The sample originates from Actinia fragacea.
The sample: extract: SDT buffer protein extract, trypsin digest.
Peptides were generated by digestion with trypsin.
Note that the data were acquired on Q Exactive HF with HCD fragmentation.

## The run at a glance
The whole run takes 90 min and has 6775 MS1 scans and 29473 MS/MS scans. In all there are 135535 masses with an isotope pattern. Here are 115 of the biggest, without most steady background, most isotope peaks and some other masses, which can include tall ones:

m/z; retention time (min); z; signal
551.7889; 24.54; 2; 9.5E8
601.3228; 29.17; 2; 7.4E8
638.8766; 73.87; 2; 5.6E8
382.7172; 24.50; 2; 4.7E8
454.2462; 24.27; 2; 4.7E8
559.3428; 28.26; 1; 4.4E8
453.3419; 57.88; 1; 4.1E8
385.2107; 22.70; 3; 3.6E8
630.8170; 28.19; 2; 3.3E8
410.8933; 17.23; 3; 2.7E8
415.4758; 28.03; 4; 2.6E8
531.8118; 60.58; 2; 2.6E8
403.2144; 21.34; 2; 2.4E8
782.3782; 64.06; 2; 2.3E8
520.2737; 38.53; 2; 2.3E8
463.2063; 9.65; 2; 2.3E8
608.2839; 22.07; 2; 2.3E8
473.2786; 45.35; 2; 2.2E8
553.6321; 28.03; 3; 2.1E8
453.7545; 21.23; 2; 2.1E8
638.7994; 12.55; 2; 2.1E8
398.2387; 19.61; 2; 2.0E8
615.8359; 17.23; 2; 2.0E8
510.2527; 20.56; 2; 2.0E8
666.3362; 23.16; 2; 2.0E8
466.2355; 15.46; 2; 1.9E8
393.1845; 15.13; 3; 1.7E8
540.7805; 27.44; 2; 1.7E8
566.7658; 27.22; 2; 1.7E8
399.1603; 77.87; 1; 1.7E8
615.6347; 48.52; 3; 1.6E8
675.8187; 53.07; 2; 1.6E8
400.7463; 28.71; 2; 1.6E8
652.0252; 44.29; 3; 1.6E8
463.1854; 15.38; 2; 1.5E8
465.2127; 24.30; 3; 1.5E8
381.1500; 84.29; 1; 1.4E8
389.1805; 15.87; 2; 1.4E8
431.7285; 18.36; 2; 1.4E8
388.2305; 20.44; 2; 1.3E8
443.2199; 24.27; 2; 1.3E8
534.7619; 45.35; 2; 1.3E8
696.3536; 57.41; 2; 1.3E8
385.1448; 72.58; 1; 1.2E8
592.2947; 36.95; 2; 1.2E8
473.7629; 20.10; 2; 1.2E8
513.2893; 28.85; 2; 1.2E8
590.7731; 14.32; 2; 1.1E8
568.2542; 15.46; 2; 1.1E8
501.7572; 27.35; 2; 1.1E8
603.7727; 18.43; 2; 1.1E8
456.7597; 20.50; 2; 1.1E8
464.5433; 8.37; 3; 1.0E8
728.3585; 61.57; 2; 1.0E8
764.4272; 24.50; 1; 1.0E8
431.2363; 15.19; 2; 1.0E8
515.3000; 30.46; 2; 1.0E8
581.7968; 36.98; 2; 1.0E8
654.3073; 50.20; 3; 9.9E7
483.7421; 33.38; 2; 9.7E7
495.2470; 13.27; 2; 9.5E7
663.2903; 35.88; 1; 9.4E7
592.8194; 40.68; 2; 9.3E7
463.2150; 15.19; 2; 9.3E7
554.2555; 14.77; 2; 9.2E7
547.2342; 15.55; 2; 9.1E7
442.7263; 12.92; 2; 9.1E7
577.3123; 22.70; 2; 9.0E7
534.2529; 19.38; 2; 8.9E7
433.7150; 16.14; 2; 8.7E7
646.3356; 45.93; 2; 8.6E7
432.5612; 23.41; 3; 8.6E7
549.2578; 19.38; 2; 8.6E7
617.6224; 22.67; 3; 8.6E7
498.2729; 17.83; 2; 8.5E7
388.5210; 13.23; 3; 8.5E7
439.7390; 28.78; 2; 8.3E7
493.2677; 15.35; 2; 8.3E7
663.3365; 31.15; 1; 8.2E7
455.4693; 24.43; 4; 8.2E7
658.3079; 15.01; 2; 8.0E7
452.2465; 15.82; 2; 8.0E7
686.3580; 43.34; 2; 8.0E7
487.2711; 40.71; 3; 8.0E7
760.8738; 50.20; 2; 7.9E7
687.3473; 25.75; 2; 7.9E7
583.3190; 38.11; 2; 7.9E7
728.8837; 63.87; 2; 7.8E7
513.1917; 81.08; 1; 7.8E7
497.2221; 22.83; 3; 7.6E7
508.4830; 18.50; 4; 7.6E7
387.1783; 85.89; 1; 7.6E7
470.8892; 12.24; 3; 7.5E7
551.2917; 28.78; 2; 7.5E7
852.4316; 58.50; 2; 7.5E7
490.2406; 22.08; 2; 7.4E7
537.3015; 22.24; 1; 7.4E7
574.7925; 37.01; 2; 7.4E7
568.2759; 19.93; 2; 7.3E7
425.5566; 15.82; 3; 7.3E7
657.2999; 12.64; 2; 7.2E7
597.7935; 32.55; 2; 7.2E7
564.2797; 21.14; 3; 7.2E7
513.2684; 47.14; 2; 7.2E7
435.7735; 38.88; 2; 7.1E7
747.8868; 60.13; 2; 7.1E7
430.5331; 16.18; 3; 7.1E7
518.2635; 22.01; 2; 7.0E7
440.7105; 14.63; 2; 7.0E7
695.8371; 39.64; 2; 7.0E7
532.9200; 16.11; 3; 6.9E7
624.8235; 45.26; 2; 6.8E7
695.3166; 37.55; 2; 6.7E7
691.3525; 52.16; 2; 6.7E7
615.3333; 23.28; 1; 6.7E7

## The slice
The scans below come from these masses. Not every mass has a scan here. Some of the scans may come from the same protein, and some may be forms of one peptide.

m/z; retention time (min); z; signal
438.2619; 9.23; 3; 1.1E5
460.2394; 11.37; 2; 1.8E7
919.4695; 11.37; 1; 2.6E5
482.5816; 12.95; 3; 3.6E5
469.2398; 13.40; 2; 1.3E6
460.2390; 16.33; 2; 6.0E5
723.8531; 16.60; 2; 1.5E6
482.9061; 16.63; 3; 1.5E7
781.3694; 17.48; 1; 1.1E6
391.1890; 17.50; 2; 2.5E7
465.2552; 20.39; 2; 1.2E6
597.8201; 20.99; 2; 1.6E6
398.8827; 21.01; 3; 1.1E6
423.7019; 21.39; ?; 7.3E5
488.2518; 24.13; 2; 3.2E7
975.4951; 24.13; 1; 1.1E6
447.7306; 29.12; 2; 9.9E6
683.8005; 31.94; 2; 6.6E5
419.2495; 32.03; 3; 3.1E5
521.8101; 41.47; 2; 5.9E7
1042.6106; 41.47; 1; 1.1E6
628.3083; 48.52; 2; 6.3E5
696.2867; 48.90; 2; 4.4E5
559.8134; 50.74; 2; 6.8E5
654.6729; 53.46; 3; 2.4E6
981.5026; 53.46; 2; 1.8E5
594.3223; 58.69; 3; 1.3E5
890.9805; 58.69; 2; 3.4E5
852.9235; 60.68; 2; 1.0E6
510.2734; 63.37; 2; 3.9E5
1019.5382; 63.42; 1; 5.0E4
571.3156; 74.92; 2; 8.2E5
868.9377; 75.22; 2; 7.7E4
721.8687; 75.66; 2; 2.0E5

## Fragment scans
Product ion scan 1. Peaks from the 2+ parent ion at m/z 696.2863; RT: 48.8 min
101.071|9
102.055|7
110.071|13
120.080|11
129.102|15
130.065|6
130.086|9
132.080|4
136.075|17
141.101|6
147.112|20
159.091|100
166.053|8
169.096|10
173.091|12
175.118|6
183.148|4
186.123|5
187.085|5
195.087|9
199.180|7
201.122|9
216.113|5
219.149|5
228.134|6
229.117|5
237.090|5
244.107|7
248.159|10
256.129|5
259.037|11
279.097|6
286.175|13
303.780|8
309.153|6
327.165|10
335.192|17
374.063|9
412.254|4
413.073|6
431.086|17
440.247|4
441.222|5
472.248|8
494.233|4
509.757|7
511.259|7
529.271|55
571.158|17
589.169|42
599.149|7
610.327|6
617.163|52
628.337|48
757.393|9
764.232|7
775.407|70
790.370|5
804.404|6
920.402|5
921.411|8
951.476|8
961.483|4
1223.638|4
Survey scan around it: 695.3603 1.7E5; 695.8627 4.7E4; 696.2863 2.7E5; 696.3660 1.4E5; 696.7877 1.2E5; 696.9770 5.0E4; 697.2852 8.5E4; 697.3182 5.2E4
Plausible peptides:
- C[Pyro-carbamidomethyl]DDGWFVGHSTK (75%)
Source protein: Sorbin and SH3 domain-containing protein 1 homolog isoform X1 (LOC116305057, A0A6P8IXZ5, Actinia tenebrosa), if the peptide is right
Fragment annotation: immonium H at 110.071, immonium F at 120.080, y1-H2O at 129.102, y1-NH3 at 130.086, y1 at 147.112, immonium W at 159.091, int(GH) at 195.087, int(GW-CO) at 216.113, int(GW) at 244.107, y2 at 248.159, b2 at 259.037, y3 at 335.192, b3 at 374.063, b4-H2O at 413.073, b4 at 431.086, int(FVGH) at 441.222, y4 at 472.248, y9²⁺ at 509.757, y5-H2O at 511.259, y5 at 529.271, a5 at 589.169, b5-H2O at 599.149, y6-H2O at 610.327, b5 at 617.163, y6 at 628.337, y7-H2O at 757.393, b6 at 764.232, y7 at 775.407, y8 at 961.483

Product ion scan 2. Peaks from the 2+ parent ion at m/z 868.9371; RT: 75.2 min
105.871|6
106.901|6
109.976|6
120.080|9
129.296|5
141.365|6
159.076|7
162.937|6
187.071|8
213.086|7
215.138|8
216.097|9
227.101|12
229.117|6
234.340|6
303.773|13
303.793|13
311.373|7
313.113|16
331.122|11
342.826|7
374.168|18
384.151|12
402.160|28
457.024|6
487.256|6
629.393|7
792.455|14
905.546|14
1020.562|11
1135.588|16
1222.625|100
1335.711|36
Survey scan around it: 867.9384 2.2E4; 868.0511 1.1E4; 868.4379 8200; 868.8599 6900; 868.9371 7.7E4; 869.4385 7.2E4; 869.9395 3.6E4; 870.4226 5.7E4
Plausible peptides:
- DASGAISDDLYEIVLR (99%)
Source protein: G-protein-signaling modulator 2-like (LOC116303052, A0A6P8IPR8, Actinia tenebrosa)
Fragment annotation: a2 at 159.076, b2 at 187.071, int(ASG) at 216.097, int(DL) at 229.117, b4-H2O at 313.113, b4 at 331.122, a5 at 374.168, b5-H2O at 384.151, b5 at 402.160, y5 at 629.393, y6 at 792.455, y7 at 905.546, y8 at 1020.562, y9 at 1135.588, y10 at 1222.625, y11 at 1335.711

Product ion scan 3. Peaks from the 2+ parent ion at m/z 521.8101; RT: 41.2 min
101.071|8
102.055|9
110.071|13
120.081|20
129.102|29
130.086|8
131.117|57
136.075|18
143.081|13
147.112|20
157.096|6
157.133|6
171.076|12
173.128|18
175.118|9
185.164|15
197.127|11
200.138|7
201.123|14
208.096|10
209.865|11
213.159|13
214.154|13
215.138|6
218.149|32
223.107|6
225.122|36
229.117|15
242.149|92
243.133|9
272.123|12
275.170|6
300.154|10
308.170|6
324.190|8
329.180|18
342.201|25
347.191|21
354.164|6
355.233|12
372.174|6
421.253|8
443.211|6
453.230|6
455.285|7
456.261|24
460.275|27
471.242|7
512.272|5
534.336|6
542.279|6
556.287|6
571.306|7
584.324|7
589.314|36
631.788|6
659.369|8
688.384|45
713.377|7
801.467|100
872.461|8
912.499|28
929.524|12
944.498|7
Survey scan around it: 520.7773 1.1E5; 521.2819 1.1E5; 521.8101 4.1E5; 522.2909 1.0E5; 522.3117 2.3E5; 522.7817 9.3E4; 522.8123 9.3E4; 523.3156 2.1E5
Plausible peptides:
- IQLVEIEAK (99%)
Source protein: Tropomyosin-1-like (LOC116306804, A0A6P8J419, Actinia tenebrosa)
Fragment annotation: immonium Q at 101.071, immonium E at 102.055, y1-H2O at 129.102, y1-NH3 at 130.086, y1 at 147.112, int(LV-CO) at 185.164, y2-H2O at 200.138, y2-NH3 at 201.123, int(LV) at 213.159, a2 at 214.154, int(EI-CO) at 215.138, y2 at 218.149, b2-NH3 at 225.122, int(VE) at 229.117, b2 at 242.149, int(EI) at 243.133, int(LVE-H2O) at 324.190, y3-H2O at 329.180, int(LVE) at 342.201, y3 at 347.191, int(EIE-H2O) at 354.164, b3 at 355.233, int(EIE) at 372.174, int(EIEA) at 443.211, int(LVEI) at 455.285, y8-H2O²⁺ at 456.261, y4 at 460.275, int(VEIE) at 471.242, y5-H2O at 571.306, y5 at 589.314, y6 at 688.384, y7 at 801.467, y8-NH3 at 912.499, y8 at 929.524

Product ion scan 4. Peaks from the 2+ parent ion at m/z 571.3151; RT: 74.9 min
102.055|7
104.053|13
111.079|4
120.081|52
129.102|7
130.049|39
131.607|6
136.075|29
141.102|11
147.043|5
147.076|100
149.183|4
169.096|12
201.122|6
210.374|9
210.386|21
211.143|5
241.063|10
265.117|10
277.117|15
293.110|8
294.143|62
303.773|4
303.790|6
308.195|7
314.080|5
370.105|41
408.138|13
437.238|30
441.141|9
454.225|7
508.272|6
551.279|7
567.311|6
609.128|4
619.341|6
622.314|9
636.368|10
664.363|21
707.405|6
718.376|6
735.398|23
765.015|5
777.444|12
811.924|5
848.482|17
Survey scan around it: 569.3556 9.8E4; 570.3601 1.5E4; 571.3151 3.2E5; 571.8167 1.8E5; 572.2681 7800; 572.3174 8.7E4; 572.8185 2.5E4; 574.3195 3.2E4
Plausible peptides:
- APPLENLIFQ (99%)
Source protein: Tropomyosin-1-like (LOC116306804, A0A6P8J419, Actinia tenebrosa)
Fragment annotation: immonium E at 102.055, immonium F at 120.081, y1-NH3 at 130.049, a2 at 141.102, y1 at 147.076, b2 at 169.096, int(PL) at 211.143, y2-NH3 at 277.117, y2 at 294.143, int(PPL) at 308.195, int(PPLE) at 437.238, int(PLEN) at 454.225, b5 at 508.272, int(PPLEN) at 551.279, int(PLENL) at 567.311, b6 at 622.314, int(PPLENL) at 664.363, a7 at 707.405, b7-NH3 at 718.376, b7 at 735.398, b8 at 848.482

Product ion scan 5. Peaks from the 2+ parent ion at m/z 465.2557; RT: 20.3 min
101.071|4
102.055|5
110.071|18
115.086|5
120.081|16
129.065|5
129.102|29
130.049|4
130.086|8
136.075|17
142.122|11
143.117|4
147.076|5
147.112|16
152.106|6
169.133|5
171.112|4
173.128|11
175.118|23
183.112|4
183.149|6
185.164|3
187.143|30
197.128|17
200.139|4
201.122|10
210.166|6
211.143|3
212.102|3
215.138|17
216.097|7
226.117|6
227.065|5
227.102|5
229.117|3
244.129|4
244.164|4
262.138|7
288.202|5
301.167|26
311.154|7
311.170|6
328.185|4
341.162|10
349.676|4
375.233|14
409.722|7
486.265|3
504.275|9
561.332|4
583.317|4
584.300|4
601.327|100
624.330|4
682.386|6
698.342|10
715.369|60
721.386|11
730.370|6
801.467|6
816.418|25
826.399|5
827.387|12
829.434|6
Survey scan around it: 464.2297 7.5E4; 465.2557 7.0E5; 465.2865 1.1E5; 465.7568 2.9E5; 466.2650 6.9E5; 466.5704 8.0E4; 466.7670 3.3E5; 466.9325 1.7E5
Plausible peptides:
- LTNPESIR (99%)
Source protein: Sorbin and SH3 domain-containing protein 1 homolog isoform X1 (LOC116305057, A0A6P8IXZ5, Actinia tenebrosa)
Fragment annotation: immonium E at 102.055, int(SI-CO) at 173.128, y1 at 175.118, int(SI-H2O) at 183.112, a2 at 187.143, b2-H2O at 197.128, int(SI) at 201.122, int(NP) at 212.102, b2 at 215.138, int(TN) at 216.097, int(PE) at 227.102, y4-NH3²⁺ at 244.129, y2 at 288.202, y5²⁺ at 301.167, b3-H2O at 311.170, y6-NH3²⁺ at 349.676, y3 at 375.233, y4-H2O at 486.265, y4 at 504.275, y5-H2O at 583.317, y5-NH3 at 584.300, y5 at 601.327, y6-NH3 at 698.342, y6 at 715.369, y7 at 816.418

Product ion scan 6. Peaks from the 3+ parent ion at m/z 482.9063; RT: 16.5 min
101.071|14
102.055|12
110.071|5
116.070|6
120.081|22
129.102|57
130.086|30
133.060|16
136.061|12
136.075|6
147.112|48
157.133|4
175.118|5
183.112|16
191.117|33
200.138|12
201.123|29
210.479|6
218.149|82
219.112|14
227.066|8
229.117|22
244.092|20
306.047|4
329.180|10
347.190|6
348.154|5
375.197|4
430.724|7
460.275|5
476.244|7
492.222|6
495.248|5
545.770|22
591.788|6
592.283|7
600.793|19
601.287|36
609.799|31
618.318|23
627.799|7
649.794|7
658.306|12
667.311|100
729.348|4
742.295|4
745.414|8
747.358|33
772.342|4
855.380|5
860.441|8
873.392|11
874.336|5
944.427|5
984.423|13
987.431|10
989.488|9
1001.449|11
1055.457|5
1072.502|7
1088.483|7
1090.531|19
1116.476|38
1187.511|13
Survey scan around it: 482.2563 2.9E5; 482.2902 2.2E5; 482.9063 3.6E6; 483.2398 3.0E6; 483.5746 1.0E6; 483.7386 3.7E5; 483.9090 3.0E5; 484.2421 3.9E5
Plausible peptides:
- IDQTEDRELEAK (99%)
Source protein: Tropomyosin-1-like (LOC116306804, A0A6P8J419, Actinia tenebrosa)
Fragment annotation: immonium Q at 101.071, immonium E at 102.055, y1-H2O at 129.102, y1-NH3 at 130.086, y1 at 147.112, y2-H2O at 200.138, a2 at 201.123, y2 at 218.149, b2 at 229.117, int(DQ) at 244.092, a3 at 329.180, y3 at 347.190, y7²⁺ at 430.724, y4 at 460.275, y8²⁺ at 495.248, y9²⁺ at 545.770, y10-H2O²⁺ at 600.793, y10-NH3²⁺ at 601.287, y10²⁺ at 609.799, y11-H2O²⁺ at 658.306, y11²⁺ at 667.311, y6 at 745.414, y7 at 860.441, b8 at 987.431, y8 at 989.488, y9 at 1090.531

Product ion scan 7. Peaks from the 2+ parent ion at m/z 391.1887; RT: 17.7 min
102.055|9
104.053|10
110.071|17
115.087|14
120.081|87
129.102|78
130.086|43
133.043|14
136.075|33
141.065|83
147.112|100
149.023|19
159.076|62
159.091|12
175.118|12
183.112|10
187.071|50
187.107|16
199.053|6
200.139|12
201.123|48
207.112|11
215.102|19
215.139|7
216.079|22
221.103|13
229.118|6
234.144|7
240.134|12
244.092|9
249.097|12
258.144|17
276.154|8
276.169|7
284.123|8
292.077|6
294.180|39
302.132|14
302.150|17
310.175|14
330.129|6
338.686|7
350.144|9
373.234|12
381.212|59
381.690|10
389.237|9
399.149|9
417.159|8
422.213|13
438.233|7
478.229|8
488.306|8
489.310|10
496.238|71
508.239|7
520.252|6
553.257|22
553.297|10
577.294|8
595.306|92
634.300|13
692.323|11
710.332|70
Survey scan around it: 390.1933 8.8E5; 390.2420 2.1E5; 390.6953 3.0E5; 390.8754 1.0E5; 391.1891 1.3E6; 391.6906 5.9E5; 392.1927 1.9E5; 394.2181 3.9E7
Plausible peptides:
- ADVDSFK (99%)
Source protein: Tropomyosin-1-like (LOC116306804, A0A6P8J419, Actinia tenebrosa)
Fragment annotation: immonium F at 120.081, y1-H2O at 129.102, y1-NH3 at 130.086, y1 at 147.112, a2 at 159.076, b2 at 187.071, int(DV-CO) at 187.107, int(DV) at 215.102, a3 at 258.144, y2-H2O at 276.169, int(VDS-H2O) at 284.123, y2 at 294.180, int(VDS) at 302.132, int(DVD) at 330.129, y3 at 381.212, int(DVDS) at 417.159, y4-H2O at 478.229, y4 at 496.238, y5-H2O at 577.294, y5 at 595.306, y6-H2O at 692.323, y6 at 710.332

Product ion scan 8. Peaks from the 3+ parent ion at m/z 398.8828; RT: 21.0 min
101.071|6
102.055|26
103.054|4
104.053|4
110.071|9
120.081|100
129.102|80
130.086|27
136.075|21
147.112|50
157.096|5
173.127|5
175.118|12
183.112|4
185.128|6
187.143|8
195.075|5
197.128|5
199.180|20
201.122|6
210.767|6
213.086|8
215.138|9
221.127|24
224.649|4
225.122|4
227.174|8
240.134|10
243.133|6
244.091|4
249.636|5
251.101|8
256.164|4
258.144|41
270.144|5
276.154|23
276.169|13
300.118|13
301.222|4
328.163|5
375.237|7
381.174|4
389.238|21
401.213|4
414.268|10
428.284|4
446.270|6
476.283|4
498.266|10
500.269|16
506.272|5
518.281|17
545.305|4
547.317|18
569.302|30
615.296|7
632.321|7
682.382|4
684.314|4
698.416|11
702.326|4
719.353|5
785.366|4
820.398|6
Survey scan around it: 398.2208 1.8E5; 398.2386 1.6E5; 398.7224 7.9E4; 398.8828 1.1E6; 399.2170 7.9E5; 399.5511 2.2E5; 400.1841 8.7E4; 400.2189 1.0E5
Plausible peptides:
- FKVTSNELEK (99%)
Source protein: Tropomyosin-1-like (LOC116306804, A0A6P8J419, Actinia tenebrosa)
Fragment annotation: immonium E at 102.055, immonium F at 120.081, y1-H2O at 129.102, y1-NH3 at 130.086, y1 at 147.112, int(VT-CO) at 173.127, int(VT-H2O) at 183.112, int(VT) at 201.122, int(EL-CO) at 215.138, int(EL-H2O) at 225.122, int(EL) at 243.133, int(NE) at 244.091, y2-H2O at 258.144, y2 at 276.154, b2 at 276.169, b3 at 375.237, y3 at 389.238, b4 at 476.283, y4-H2O at 500.269, y4 at 518.281, b5-H2O at 545.305, y5-NH3 at 615.296, y5 at 632.321, y6-NH3 at 702.326, y6 at 719.353, y7 at 820.398

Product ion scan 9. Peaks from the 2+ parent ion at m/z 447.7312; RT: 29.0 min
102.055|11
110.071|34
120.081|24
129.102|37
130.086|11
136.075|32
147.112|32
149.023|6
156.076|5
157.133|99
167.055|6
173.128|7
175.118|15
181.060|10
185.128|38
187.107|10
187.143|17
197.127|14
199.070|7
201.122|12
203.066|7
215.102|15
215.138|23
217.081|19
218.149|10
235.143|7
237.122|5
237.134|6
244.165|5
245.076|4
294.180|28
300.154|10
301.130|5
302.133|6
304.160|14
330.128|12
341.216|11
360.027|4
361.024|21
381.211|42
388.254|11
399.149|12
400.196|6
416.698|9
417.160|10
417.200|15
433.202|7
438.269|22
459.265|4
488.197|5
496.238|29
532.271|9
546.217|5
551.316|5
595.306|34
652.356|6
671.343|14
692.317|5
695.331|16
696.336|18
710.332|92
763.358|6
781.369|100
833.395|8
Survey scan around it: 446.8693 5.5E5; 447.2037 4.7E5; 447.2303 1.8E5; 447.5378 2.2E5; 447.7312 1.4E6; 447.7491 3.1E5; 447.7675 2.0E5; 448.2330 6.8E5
Against scan 7, the neutral mass is about 113.09 Da heavier. The peaks in common include that scan's y1, y2, y3, y4, y5 and y6. Shifted by that mass: scan 7's b2 to 300.154 (b3 here).
Plausible peptides:
- LADVDSFK (99%)
Source protein: Tropomyosin-1-like (LOC116306804, A0A6P8J419, Actinia tenebrosa)
Fragment annotation: immonium F at 120.081, y1-H2O at 129.102, y1-NH3 at 130.086, y1 at 147.112, a2 at 157.133, b2 at 185.128, int(DV-CO) at 187.107, int(DS) at 203.066, int(DV) at 215.102, y2 at 294.180, b3 at 300.154, int(VDS) at 302.133, int(DVD) at 330.128, y3 at 381.211, int(DVDS) at 417.160, y4 at 496.238, y5 at 595.306, y6-H2O at 692.317, y6 at 710.332, y7-H2O at 763.358, y7 at 781.369

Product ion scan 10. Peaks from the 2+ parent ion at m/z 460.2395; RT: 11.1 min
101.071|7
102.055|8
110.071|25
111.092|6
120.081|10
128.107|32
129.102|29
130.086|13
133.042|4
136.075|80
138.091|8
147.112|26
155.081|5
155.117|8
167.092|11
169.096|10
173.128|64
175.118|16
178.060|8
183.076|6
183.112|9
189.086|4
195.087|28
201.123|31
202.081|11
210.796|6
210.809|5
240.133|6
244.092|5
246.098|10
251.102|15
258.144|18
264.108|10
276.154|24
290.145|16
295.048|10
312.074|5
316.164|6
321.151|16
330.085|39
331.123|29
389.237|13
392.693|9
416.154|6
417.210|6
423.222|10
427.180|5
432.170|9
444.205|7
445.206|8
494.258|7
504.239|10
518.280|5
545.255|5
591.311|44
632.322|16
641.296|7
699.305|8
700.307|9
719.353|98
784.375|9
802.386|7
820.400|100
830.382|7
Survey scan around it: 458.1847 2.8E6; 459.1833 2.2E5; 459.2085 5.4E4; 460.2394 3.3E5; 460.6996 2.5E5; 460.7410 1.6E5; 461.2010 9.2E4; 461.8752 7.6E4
Against scan 8, this peptide measures about 275.16 Da lighter. Shared peaks include scan 8's y1, y2, y3, y4, y5, y6 and y7. Moved by the same mass: scan 8's b4 to 201.123 (b2 here).
Plausible peptides:
- VTSNELEK (99%)
Source protein: Tropomyosin-1-like (LOC116306804, A0A6P8J419, Actinia tenebrosa)
Fragment annotation: immonium E at 102.055, y1-H2O at 129.102, y1-NH3 at 130.086, y1 at 147.112, a2 at 173.128, b2-H2O at 183.112, b2 at 201.123, y2-H2O at 258.144, y2 at 276.154, int(SNE) at 331.123, y3 at 389.237, int(TSNE) at 432.170, int(SNEL) at 444.205, y4 at 518.280, y5 at 632.322, y6 at 719.353, y7-H2O at 802.386, y7 at 820.400

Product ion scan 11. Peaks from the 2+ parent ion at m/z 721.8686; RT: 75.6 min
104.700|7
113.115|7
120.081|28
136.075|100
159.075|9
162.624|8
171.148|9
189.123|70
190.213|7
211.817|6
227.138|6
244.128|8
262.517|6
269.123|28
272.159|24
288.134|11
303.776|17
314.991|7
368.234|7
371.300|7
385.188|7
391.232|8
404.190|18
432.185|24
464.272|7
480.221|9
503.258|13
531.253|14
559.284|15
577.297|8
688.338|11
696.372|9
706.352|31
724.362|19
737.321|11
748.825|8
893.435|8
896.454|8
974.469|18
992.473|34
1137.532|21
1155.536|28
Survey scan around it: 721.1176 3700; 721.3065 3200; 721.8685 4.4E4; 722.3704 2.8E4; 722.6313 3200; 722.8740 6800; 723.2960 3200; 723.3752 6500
Plausible peptides:
- TGLFGTFPGNYVVA (99%)
Source protein: Sorbin and SH3 domain-containing protein 1 homolog isoform X1 (LOC116305057, A0A6P8IXZ5, Actinia tenebrosa)
Fragment annotation: immonium F at 120.081, immonium Y at 136.075, b2 at 159.075, y2 at 189.123, int(PGN) at 269.123, b3 at 272.159, int(PGNY) at 432.185, int(PGNYV) at 531.253, b6-H2O at 559.284, b6 at 577.297, a7 at 696.372, b7-H2O at 706.352, b7 at 724.362, b10-H2O at 974.469, b10 at 992.473, b11-H2O at 1137.532, b11 at 1155.536

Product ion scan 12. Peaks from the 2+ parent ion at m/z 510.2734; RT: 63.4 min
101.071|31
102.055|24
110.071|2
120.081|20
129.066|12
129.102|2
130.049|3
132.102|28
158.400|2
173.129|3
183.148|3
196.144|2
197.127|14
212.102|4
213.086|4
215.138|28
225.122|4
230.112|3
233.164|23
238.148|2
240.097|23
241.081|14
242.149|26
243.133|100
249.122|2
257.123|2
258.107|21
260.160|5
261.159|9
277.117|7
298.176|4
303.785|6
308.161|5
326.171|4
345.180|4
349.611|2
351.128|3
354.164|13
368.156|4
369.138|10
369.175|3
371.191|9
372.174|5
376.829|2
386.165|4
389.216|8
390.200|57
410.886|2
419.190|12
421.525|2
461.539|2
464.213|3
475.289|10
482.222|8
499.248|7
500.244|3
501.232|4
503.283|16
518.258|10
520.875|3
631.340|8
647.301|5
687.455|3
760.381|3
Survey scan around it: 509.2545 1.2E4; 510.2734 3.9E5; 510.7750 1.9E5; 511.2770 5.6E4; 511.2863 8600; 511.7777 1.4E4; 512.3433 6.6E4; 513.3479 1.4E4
Plausible peptides:
- IEFIQEQL (99%)
Source protein: Tropomyosin-1-like (LOC116306804, A0A6P8J419, Actinia tenebrosa)
Fragment annotation: immonium Q at 101.071, immonium E at 102.055, immonium F at 120.081, y1 at 132.102, a2 at 215.138, b2-H2O at 225.122, int(QE-CO) at 230.112, int(FI-CO) at 233.164, int(QE-H2O) at 240.097, y2-H2O at 242.149, b2 at 243.133, int(EF-CO) at 249.122, int(QE) at 258.107, y2 at 260.160, int(FI) at 261.159, int(EF) at 277.117, int(QEQ-H2O) at 368.156, y3-H2O at 371.191, y3-NH3 at 372.174, int(QEQ) at 386.165, int(FIQ) at 389.216, b3 at 390.200, a4 at 475.289, y4-H2O at 499.248, b4 at 503.283, int(EFIQ) at 518.258, b5 at 631.340, b6 at 760.381

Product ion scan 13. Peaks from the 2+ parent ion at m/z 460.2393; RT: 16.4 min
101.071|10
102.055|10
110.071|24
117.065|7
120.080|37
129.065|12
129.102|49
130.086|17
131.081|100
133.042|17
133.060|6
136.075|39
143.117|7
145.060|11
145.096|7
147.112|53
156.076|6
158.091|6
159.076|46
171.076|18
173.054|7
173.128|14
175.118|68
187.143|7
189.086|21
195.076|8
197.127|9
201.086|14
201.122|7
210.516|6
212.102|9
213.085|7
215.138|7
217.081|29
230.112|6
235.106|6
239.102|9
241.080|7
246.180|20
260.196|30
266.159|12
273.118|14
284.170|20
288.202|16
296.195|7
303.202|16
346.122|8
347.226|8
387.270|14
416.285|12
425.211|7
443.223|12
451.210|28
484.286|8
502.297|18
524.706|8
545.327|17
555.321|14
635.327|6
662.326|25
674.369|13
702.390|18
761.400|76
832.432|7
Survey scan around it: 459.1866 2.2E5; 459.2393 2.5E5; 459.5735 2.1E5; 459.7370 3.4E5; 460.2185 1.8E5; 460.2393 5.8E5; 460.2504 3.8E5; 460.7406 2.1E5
Plausible peptides:
- SASEELGVK (99%)
Source protein: Sorbin and SH3 domain-containing protein 1 homolog isoform X1 (LOC116305057, A0A6P8IXZ5, Actinia tenebrosa)
Fragment annotation: immonium E at 102.055, y1-H2O at 129.102, y1-NH3 at 130.086, a2 at 131.081, y1 at 147.112, b2 at 159.076, y2 at 246.180, y3 at 303.202, int(SEE) at 346.122, y4 at 416.285, y5 at 545.327, y6 at 674.369, y7 at 761.400, y8 at 832.432

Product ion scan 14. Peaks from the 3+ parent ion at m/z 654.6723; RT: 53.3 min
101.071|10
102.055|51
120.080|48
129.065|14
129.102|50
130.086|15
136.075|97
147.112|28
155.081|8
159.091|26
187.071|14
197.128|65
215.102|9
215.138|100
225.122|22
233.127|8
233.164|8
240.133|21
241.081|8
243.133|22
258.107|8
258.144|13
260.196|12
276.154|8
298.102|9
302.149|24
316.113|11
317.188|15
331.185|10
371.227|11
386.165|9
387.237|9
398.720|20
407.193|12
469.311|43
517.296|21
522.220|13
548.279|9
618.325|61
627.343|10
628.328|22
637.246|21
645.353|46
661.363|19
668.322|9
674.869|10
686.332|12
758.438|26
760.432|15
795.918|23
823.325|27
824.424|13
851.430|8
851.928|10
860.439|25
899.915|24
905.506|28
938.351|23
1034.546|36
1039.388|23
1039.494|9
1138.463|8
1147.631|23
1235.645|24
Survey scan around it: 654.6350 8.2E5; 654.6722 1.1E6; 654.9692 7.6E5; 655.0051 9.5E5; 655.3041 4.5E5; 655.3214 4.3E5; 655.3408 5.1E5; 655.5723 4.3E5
Plausible peptides:
- EIEGEEKIEFIQEQLK (99%)
Source protein: Tropomyosin-1-like (LOC116306804, A0A6P8J419, Actinia tenebrosa)
Fragment annotation: immonium Q at 101.071, a1 at 102.055, immonium F at 120.080, y1-H2O at 129.102, y1-NH3 at 130.086, y1 at 147.112, int(EG) at 187.071, a2 at 215.138, b2-H2O at 225.122, int(EK-H2O) at 240.133, b2 at 243.133, int(QE) at 258.107, int(EK) at 258.144, y2 at 260.196, int(EGE-H2O) at 298.102, int(EGE) at 316.113, y3-NH3 at 371.227, int(QEQ) at 386.165, y4 at 517.296, y5-H2O at 627.343, y5-NH3 at 628.328, y5 at 645.353, y6 at 758.438, y13²⁺ at 795.918, y14-H2O²⁺ at 851.430, y14-H2O²⁺ iso1 at 851.928, y14²⁺ at 860.439, y7 at 905.506, y8 at 1034.546, b9-H2O at 1039.494, y9 at 1147.631

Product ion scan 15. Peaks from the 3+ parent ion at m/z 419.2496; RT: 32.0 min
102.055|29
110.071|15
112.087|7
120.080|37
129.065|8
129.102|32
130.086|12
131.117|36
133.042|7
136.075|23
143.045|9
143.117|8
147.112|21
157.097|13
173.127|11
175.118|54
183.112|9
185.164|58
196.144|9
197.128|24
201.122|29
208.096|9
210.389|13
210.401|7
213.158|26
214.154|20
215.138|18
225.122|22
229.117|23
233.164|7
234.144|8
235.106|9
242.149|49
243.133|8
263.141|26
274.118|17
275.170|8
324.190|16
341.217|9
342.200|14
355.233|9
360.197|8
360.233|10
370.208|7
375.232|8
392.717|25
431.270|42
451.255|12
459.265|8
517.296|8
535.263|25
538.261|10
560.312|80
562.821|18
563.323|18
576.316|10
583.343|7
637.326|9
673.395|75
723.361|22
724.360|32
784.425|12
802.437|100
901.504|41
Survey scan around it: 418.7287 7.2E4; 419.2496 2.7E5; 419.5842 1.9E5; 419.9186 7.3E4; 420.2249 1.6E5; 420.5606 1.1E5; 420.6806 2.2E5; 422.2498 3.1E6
Compared with scan 3, the neutral mass is about 213.12 Da heavier. Shared peaks include that scan's b2 and b3. Shifted by that mass: scan 3's y1 to 360.233 (y2 here), y2 to 431.270 (y3 here), y3 to 560.312 (y4 here), y4 to 673.395 (y5 here), y5 to 802.437 (y6 here).
Plausible peptides:
- IQLVEIEAK[Carbamidomethyl]R (90%)
Source protein: Tropomyosin-1-like (LOC116306804, A0A6P8J419, Actinia tenebrosa)
Fragment annotation: immonium E at 102.055, immonium R-NH3 at 112.087, y1 at 175.118, int(LV-CO) at 185.164, int(VE-CO) at 201.122, int(LV) at 213.158, a2 at 214.154, int(EI-CO) at 215.138, b2-NH3 at 225.122, int(VE) at 229.117, b2 at 242.149, int(EI) at 243.133, int(LVE-H2O) at 324.190, int(QLV) at 341.217, int(LVE) at 342.200, b3 at 355.233, y2 at 360.233, y6-H2O²⁺ at 392.717, y3 at 431.270, y7²⁺ at 451.255, y4 at 560.312, y9-H2O²⁺ at 562.821, y9-H2O²⁺ iso1 at 563.323, b5 at 583.343, y5 at 673.395, y6-H2O at 784.425, y6 at 802.437, y7 at 901.504

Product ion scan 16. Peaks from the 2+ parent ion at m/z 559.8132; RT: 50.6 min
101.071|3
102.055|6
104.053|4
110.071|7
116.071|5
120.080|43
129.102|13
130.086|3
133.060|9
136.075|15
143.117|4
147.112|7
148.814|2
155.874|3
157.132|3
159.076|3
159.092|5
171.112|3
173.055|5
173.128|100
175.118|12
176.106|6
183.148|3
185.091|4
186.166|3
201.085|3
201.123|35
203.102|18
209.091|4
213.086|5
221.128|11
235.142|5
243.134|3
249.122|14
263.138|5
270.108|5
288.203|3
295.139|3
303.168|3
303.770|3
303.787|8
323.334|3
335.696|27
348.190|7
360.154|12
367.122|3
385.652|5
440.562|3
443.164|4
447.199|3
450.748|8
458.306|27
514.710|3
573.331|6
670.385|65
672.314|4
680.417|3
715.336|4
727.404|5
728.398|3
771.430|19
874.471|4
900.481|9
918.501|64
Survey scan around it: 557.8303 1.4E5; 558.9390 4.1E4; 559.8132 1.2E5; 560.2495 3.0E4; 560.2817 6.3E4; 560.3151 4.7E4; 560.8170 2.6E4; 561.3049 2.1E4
Plausible peptides:
- SIFTPDAVIR (99%)
Source protein: ADAM10 endopeptidase (LOC116291980, A0A6P8HQW9, Actinia tenebrosa)
Fragment annotation: immonium F at 120.080, int(AV-CO) at 143.117, int(AV) at 171.112, a2 at 173.128, y1 at 175.118, int(PD-CO) at 185.091, b2 at 201.123, int(PD) at 213.086, int(FT-CO) at 221.128, int(FT) at 249.122, y2 at 288.203, y6²⁺ at 335.696, b3 at 348.190, y8-H2O²⁺ at 450.748, y4 at 458.306, y5 at 573.331, y6 at 670.385, y7 at 771.430, y8-H2O at 900.481, y8 at 918.501

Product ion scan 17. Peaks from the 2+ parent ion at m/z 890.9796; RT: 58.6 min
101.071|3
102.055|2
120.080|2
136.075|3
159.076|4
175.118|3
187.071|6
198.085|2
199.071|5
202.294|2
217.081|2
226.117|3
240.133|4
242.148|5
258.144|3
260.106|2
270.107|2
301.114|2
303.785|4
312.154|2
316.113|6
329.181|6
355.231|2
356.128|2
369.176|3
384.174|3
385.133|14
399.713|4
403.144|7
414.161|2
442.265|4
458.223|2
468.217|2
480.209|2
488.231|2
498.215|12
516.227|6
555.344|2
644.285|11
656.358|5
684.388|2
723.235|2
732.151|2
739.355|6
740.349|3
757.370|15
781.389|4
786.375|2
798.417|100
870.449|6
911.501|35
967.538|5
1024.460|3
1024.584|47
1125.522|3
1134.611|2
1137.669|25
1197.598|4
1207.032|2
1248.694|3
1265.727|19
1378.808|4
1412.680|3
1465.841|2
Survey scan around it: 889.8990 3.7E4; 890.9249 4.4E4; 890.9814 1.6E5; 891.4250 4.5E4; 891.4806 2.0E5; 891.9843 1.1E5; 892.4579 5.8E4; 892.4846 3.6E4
Plausible peptides:
- DAESLQIIIPQNQVGR (99%)
Source protein: Rab GDP dissociation inhibitor (LOC116301660, A0A6P8IIN4, Actinia tenebrosa)
Fragment annotation: immonium Q at 101.071, immonium E at 102.055, a2 at 159.076, y1 at 175.118, b2 at 187.071, int(ES-H2O) at 199.071, int(ES) at 217.081, int(PQ) at 226.117, int(LQ) at 242.148, b3 at 316.113, int(SLQ) at 329.181, int(LQI) at 355.231, b4-H2O at 385.133, b4 at 403.144, int(SLQI) at 442.265, int(ESLQ) at 458.223, int(PQNQ) at 468.217, a5 at 488.231, b5-H2O at 498.215, b5 at 516.227, b6 at 644.285, b7-H2O at 739.355, b7-NH3 at 740.349, b7 at 757.370, y7-NH3 at 781.389, y7 at 798.417, b8 at 870.449, y8 at 911.501, y9 at 1024.584, y10 at 1137.669, y11-NH3 at 1248.694, y11 at 1265.727, y12 at 1378.808, y13 at 1465.841

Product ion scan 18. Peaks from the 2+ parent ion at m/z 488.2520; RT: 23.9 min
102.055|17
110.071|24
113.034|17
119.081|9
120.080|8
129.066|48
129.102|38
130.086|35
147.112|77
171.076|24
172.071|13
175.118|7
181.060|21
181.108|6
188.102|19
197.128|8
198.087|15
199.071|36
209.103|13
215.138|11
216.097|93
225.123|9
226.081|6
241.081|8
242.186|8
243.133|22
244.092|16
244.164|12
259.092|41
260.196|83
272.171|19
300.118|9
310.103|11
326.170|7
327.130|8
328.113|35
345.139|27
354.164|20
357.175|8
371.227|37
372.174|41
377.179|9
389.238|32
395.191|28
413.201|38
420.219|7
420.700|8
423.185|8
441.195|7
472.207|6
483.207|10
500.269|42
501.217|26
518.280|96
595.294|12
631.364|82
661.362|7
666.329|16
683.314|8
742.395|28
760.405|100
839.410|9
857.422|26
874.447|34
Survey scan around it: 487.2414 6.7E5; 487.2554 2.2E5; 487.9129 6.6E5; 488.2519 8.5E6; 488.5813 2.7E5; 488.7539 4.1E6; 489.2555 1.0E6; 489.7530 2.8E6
Plausible peptides:
- TNELEEIK (99%)
Source protein: Tropomyosin-1-like (LOC116306804, A0A6P8J419, Actinia tenebrosa)
Fragment annotation: immonium E at 102.055, y1-H2O at 129.102, y1-NH3 at 130.086, y1 at 147.112, a2 at 188.102, b2-H2O at 198.087, b2-NH3 at 199.071, int(EL-CO) at 215.138, b2 at 216.097, int(EL-H2O) at 225.123, int(NE-H2O) at 226.081, int(EE-H2O) at 241.081, y2-H2O at 242.186, int(EL) at 243.133, int(NE) at 244.092, int(EE) at 259.092, y2 at 260.196, b3-H2O at 327.130, b3-NH3 at 328.113, b3 at 345.139, int(ELE-H2O) at 354.164, int(NEL) at 357.175, y3-H2O at 371.227, int(ELE) at 372.174, y3 at 389.238, b4-NH3 at 441.195, y4-H2O at 500.269, int(ELEE) at 501.217, y4 at 518.280, y5 at 631.364, y6-H2O at 742.395, y6 at 760.405, y7-NH3 at 857.422, y7 at 874.447

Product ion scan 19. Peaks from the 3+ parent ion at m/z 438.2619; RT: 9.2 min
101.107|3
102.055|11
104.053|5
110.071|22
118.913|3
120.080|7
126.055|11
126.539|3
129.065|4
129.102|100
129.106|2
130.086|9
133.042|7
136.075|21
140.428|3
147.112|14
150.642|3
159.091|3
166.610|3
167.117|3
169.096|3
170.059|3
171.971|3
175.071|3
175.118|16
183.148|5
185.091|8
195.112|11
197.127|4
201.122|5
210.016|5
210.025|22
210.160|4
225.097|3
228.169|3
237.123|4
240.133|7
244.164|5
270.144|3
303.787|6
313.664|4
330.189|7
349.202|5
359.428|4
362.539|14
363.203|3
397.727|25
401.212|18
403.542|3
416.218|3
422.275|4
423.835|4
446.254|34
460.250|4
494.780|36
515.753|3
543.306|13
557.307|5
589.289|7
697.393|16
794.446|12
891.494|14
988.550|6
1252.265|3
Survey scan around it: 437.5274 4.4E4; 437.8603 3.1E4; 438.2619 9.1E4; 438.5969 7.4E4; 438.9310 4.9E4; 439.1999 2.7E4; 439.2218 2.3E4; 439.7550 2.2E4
Plausible peptides:
- KVPPPPPAKPER (99%)
Source protein: Sorbin and SH3 domain-containing protein 1 homolog isoform X1 (LOC116305057, A0A6P8IXZ5, Actinia tenebrosa)
Fragment annotation: a1 at 101.107, immonium E at 102.055, y1 at 175.118, b2-H2O at 210.160, b2 at 228.169, y9³⁺ at 330.189, y6²⁺ at 349.202, y10³⁺ at 362.539, int(PPPA) at 363.203, y7²⁺ at 397.727, y3 at 401.212, b4 at 422.275, y8²⁺ at 446.254, int(PPPPA) at 460.250, y9²⁺ at 494.780, y10²⁺ at 543.306, int(PPPPPA) at 557.307, y6 at 697.393, y7 at 794.446, y8 at 891.494, y9 at 988.550

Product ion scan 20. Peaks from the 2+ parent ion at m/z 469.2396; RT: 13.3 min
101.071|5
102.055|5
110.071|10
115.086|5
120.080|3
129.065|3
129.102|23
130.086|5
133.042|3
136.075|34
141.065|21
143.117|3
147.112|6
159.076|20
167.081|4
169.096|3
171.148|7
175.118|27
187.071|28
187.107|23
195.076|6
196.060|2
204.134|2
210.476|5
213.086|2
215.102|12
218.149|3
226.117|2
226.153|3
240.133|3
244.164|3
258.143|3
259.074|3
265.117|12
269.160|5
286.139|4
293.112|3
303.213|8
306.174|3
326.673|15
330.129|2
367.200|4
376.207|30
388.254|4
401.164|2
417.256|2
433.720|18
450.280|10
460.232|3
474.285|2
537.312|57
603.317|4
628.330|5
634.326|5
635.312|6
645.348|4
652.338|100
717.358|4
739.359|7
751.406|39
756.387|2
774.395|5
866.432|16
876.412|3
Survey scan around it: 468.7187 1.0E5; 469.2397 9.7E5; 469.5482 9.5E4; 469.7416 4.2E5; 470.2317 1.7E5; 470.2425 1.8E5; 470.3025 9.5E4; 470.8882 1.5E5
Relative to scan 7, this peptide measures about 156.10 Da heavier. The peaks in common include that scan's b2. Moved by the same mass: scan 7's y1 to 303.213 (y2 here), y2 to 450.280 (y3 here), y3 to 537.312 (y4 here), y4 to 652.338 (y5 here), y5 to 751.406 (y6 here).
Plausible peptides:
- ADVDSFKR (99%)
Source protein: Tropomyosin-1-like (LOC116306804, A0A6P8J419, Actinia tenebrosa)
Fragment annotation: immonium F at 120.080, a2 at 159.076, y1 at 175.118, b2 at 187.071, int(DV-CO) at 187.107, int(DV) at 215.102, a3 at 258.143, y4²⁺ at 269.160, b3 at 286.139, y2 at 303.213, y5²⁺ at 326.673, int(DVD) at 330.129, y6-H2O²⁺ at 367.200, y6²⁺ at 376.207, b4 at 401.164, y7²⁺ at 433.720, y3 at 450.280, prec-H2O²⁺ at 460.232, y4 at 537.312, y5-H2O at 634.326, y5-NH3 at 635.312, y5 at 652.338, y6 at 751.406, y7 at 866.432

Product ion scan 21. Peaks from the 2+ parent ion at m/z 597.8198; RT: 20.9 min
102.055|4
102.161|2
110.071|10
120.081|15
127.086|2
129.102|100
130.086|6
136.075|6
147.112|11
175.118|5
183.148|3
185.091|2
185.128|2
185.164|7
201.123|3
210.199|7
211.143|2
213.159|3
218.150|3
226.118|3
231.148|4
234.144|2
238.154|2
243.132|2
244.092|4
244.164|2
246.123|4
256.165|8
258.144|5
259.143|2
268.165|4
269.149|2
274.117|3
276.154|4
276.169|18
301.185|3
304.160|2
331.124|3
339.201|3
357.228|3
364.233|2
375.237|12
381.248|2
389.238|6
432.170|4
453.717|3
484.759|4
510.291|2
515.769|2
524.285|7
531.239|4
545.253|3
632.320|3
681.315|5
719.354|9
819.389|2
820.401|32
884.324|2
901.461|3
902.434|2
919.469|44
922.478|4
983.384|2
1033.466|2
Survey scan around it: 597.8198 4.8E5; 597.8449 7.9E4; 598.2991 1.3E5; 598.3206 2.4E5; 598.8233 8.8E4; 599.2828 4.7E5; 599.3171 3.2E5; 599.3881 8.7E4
The same neutral mass as scan 8, in a different charge state and at about the same time. Shared peaks include that scan's b2, b3, y1, y2, y3, y5, y6 and y7.
Plausible peptides:
- FKVTSNELEK (99%)
Source protein: Tropomyosin-1-like (LOC116306804, A0A6P8J419, Actinia tenebrosa)
Fragment annotation: immonium E at 102.055, immonium F at 120.081, y1-H2O at 129.102, y1-NH3 at 130.086, y1 at 147.112, int(VT) at 201.123, int(EL) at 243.132, int(NE) at 244.092, y2-H2O at 258.144, b2-NH3 at 259.143, y2 at 276.154, b2 at 276.169, int(SNE) at 331.124, b3-H2O at 357.228, b3 at 375.237, y3 at 389.238, int(TSNE) at 432.170, y9²⁺ at 524.285, y5 at 632.320, y6 at 719.354, y7 at 820.401, y8-NH3 at 902.434, y8 at 919.469

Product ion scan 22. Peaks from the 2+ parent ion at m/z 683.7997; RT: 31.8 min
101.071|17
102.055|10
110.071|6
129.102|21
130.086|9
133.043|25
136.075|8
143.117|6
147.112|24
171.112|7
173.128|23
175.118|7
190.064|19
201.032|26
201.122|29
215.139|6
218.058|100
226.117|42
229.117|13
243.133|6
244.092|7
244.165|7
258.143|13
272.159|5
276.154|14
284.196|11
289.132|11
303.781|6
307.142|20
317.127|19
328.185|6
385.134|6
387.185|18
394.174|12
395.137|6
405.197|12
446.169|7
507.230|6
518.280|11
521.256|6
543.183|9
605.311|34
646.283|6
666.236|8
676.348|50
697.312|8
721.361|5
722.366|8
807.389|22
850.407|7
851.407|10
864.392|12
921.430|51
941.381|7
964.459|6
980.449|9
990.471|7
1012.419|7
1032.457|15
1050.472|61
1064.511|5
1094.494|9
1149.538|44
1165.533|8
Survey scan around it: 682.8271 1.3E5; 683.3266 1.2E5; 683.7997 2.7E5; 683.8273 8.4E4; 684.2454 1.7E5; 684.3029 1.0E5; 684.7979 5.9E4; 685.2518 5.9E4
Plausible peptides:
- GC[Carbamidomethyl]VENMASLEEK (99%)
Source protein: Tropomyosin-1-like (LOC116306804, A0A6P8J419, Actinia tenebrosa)
Fragment annotation: immonium E at 102.055, y1-H2O at 129.102, y1-NH3 at 130.086, immonium C(cam) at 133.043, y1 at 147.112, int(SL-CO) at 173.128, a2 at 190.064, int(SL) at 201.122, int(LE-CO) at 215.139, b2 at 218.058, int(VE) at 229.117, int(LE) at 243.133, int(EN) at 244.092, y2-H2O at 258.143, int(ASL) at 272.159, y2 at 276.154, a3 at 289.132, b3 at 317.127, y3-H2O at 387.185, y3 at 405.197, b4 at 446.169, y4 at 518.280, b5-NH3 at 543.183, y5 at 605.311, y11-H2O²⁺ at 646.283, y6 at 676.348, y7 at 807.389, y8 at 921.430, y9-H2O at 1032.457, y9 at 1050.472, y10 at 1149.538

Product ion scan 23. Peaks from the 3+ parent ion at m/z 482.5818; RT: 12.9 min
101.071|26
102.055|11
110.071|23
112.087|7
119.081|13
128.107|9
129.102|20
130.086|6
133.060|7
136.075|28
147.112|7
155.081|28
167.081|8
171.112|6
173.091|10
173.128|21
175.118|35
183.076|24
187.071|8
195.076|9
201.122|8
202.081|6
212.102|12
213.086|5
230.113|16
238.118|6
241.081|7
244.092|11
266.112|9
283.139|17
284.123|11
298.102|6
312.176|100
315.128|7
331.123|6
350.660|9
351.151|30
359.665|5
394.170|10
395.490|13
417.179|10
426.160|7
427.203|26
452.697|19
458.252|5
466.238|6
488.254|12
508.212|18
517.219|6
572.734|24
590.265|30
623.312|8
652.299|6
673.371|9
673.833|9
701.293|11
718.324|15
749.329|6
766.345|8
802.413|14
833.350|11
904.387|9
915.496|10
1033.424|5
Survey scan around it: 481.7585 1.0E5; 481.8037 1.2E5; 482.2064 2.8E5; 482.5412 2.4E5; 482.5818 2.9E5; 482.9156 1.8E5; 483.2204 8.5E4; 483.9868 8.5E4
Plausible peptides:
- VTSNELEK[Carbamidomethyl]ANQR (40%)
Source protein: Tropomyosin-1-like (LOC116306804, A0A6P8J419, Actinia tenebrosa), if the peptide is right
Fragment annotation: immonium Q at 101.071, immonium E at 102.055, immonium R-NH3 at 112.087, a2 at 173.128, y1 at 175.118, b2 at 201.122, y7²⁺ at 458.252, y4 at 488.254, y10²⁺ at 623.312, y5 at 673.371, y11²⁺ at 673.833, y6 at 802.413, y7 at 915.496

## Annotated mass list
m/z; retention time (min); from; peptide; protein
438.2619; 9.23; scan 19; KVPPPPPAKPER; Sorbin and SH3 domain-containing protein 1 homolog isoform X1 (A0A6P8IXZ5)
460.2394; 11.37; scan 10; VTSNELEK; Tropomyosin-1-like (A0A6P8J419)
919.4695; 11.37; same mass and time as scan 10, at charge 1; VTSNELEK; Tropomyosin-1-like (A0A6P8J419)
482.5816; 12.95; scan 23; VTSNELEK[Carbamidomethyl]ANQR (only a guess); Tropomyosin-1-like (A0A6P8J419), if the peptide is right
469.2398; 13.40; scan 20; ADVDSFKR; Tropomyosin-1-like (A0A6P8J419)
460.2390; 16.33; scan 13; SASEELGVK; Sorbin and SH3 domain-containing protein 1 homolog isoform X1 (A0A6P8IXZ5)
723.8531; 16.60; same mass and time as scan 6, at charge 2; IDQTEDRELEAK; Tropomyosin-1-like (A0A6P8J419)
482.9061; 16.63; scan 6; IDQTEDRELEAK; Tropomyosin-1-like (A0A6P8J419)
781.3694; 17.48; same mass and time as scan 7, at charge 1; ADVDSFK; Tropomyosin-1-like (A0A6P8J419)
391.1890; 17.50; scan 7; ADVDSFK; Tropomyosin-1-like (A0A6P8J419)
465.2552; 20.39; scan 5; LTNPESIR; Sorbin and SH3 domain-containing protein 1 homolog isoform X1 (A0A6P8IXZ5)
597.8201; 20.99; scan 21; FKVTSNELEK; Tropomyosin-1-like (A0A6P8J419)
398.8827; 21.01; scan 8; FKVTSNELEK; Tropomyosin-1-like (A0A6P8J419)
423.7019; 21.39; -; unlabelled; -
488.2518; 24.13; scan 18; TNELEEIK; Tropomyosin-1-like (A0A6P8J419)
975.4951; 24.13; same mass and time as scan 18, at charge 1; TNELEEIK; Tropomyosin-1-like (A0A6P8J419)
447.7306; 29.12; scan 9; LADVDSFK; Tropomyosin-1-like (A0A6P8J419)
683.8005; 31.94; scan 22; GC[Carbamidomethyl]VENMASLEEK; Tropomyosin-1-like (A0A6P8J419)
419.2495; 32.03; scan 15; IQLVEIEAK[Carbamidomethyl]R; Tropomyosin-1-like (A0A6P8J419)
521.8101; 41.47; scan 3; IQLVEIEAK; Tropomyosin-1-like (A0A6P8J419)
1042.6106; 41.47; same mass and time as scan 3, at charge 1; IQLVEIEAK; Tropomyosin-1-like (A0A6P8J419)
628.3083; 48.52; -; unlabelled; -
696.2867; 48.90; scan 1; C[Pyro-carbamidomethyl]DDGWFVGHSTK (uncertain); Sorbin and SH3 domain-containing protein 1 homolog isoform X1 (A0A6P8IXZ5), if the peptide is right
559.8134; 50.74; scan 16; SIFTPDAVIR; ADAM10 endopeptidase (A0A6P8HQW9)
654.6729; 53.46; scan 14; EIEGEEKIEFIQEQLK; Tropomyosin-1-like (A0A6P8J419)
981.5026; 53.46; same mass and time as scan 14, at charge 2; EIEGEEKIEFIQEQLK; Tropomyosin-1-like (A0A6P8J419)
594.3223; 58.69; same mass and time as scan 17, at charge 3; DAESLQIIIPQNQVGR; Rab GDP dissociation inhibitor (A0A6P8IIN4)
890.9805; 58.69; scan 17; DAESLQIIIPQNQVGR; Rab GDP dissociation inhibitor (A0A6P8IIN4)
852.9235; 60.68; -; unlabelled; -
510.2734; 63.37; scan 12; IEFIQEQL; Tropomyosin-1-like (A0A6P8J419)
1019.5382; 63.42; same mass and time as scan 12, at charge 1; IEFIQEQL; Tropomyosin-1-like (A0A6P8J419)
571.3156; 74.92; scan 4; APPLENLIFQ; Tropomyosin-1-like (A0A6P8J419)
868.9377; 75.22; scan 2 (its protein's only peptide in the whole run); DASGAISDDLYEIVLR; G-protein-signaling modulator 2-like (A0A6P8IPR8) (rests on one peptide)
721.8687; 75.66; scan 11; TGLFGTFPGNYVVA; Sorbin and SH3 domain-containing protein 1 homolog isoform X1 (A0A6P8IXZ5)

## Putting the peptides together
- Scans 3, 4, 6, 7, 8, 9, 10, 12, 14, 15, 18, 20, 21 and 22: 13 peptides of Tropomyosin-1-like (LOC116306804, A0A6P8J419, Actinia tenebrosa). These scans cover residues 21-32, 46-54, 56-65, 74-81, 133-142, 163-174, 182-197 and 210-219 of its 252 residues. Scan 23 may belong here too.
- Scans 5, 11, 13 and 19: 4 peptides of Sorbin and SH3 domain-containing protein 1 homolog isoform X1 (LOC116305057, A0A6P8IXZ5, Actinia tenebrosa). These scans cover residues 176-183, 290-301, 534-542 and 909-922 of its 923 residues. Scan 1 may belong here too.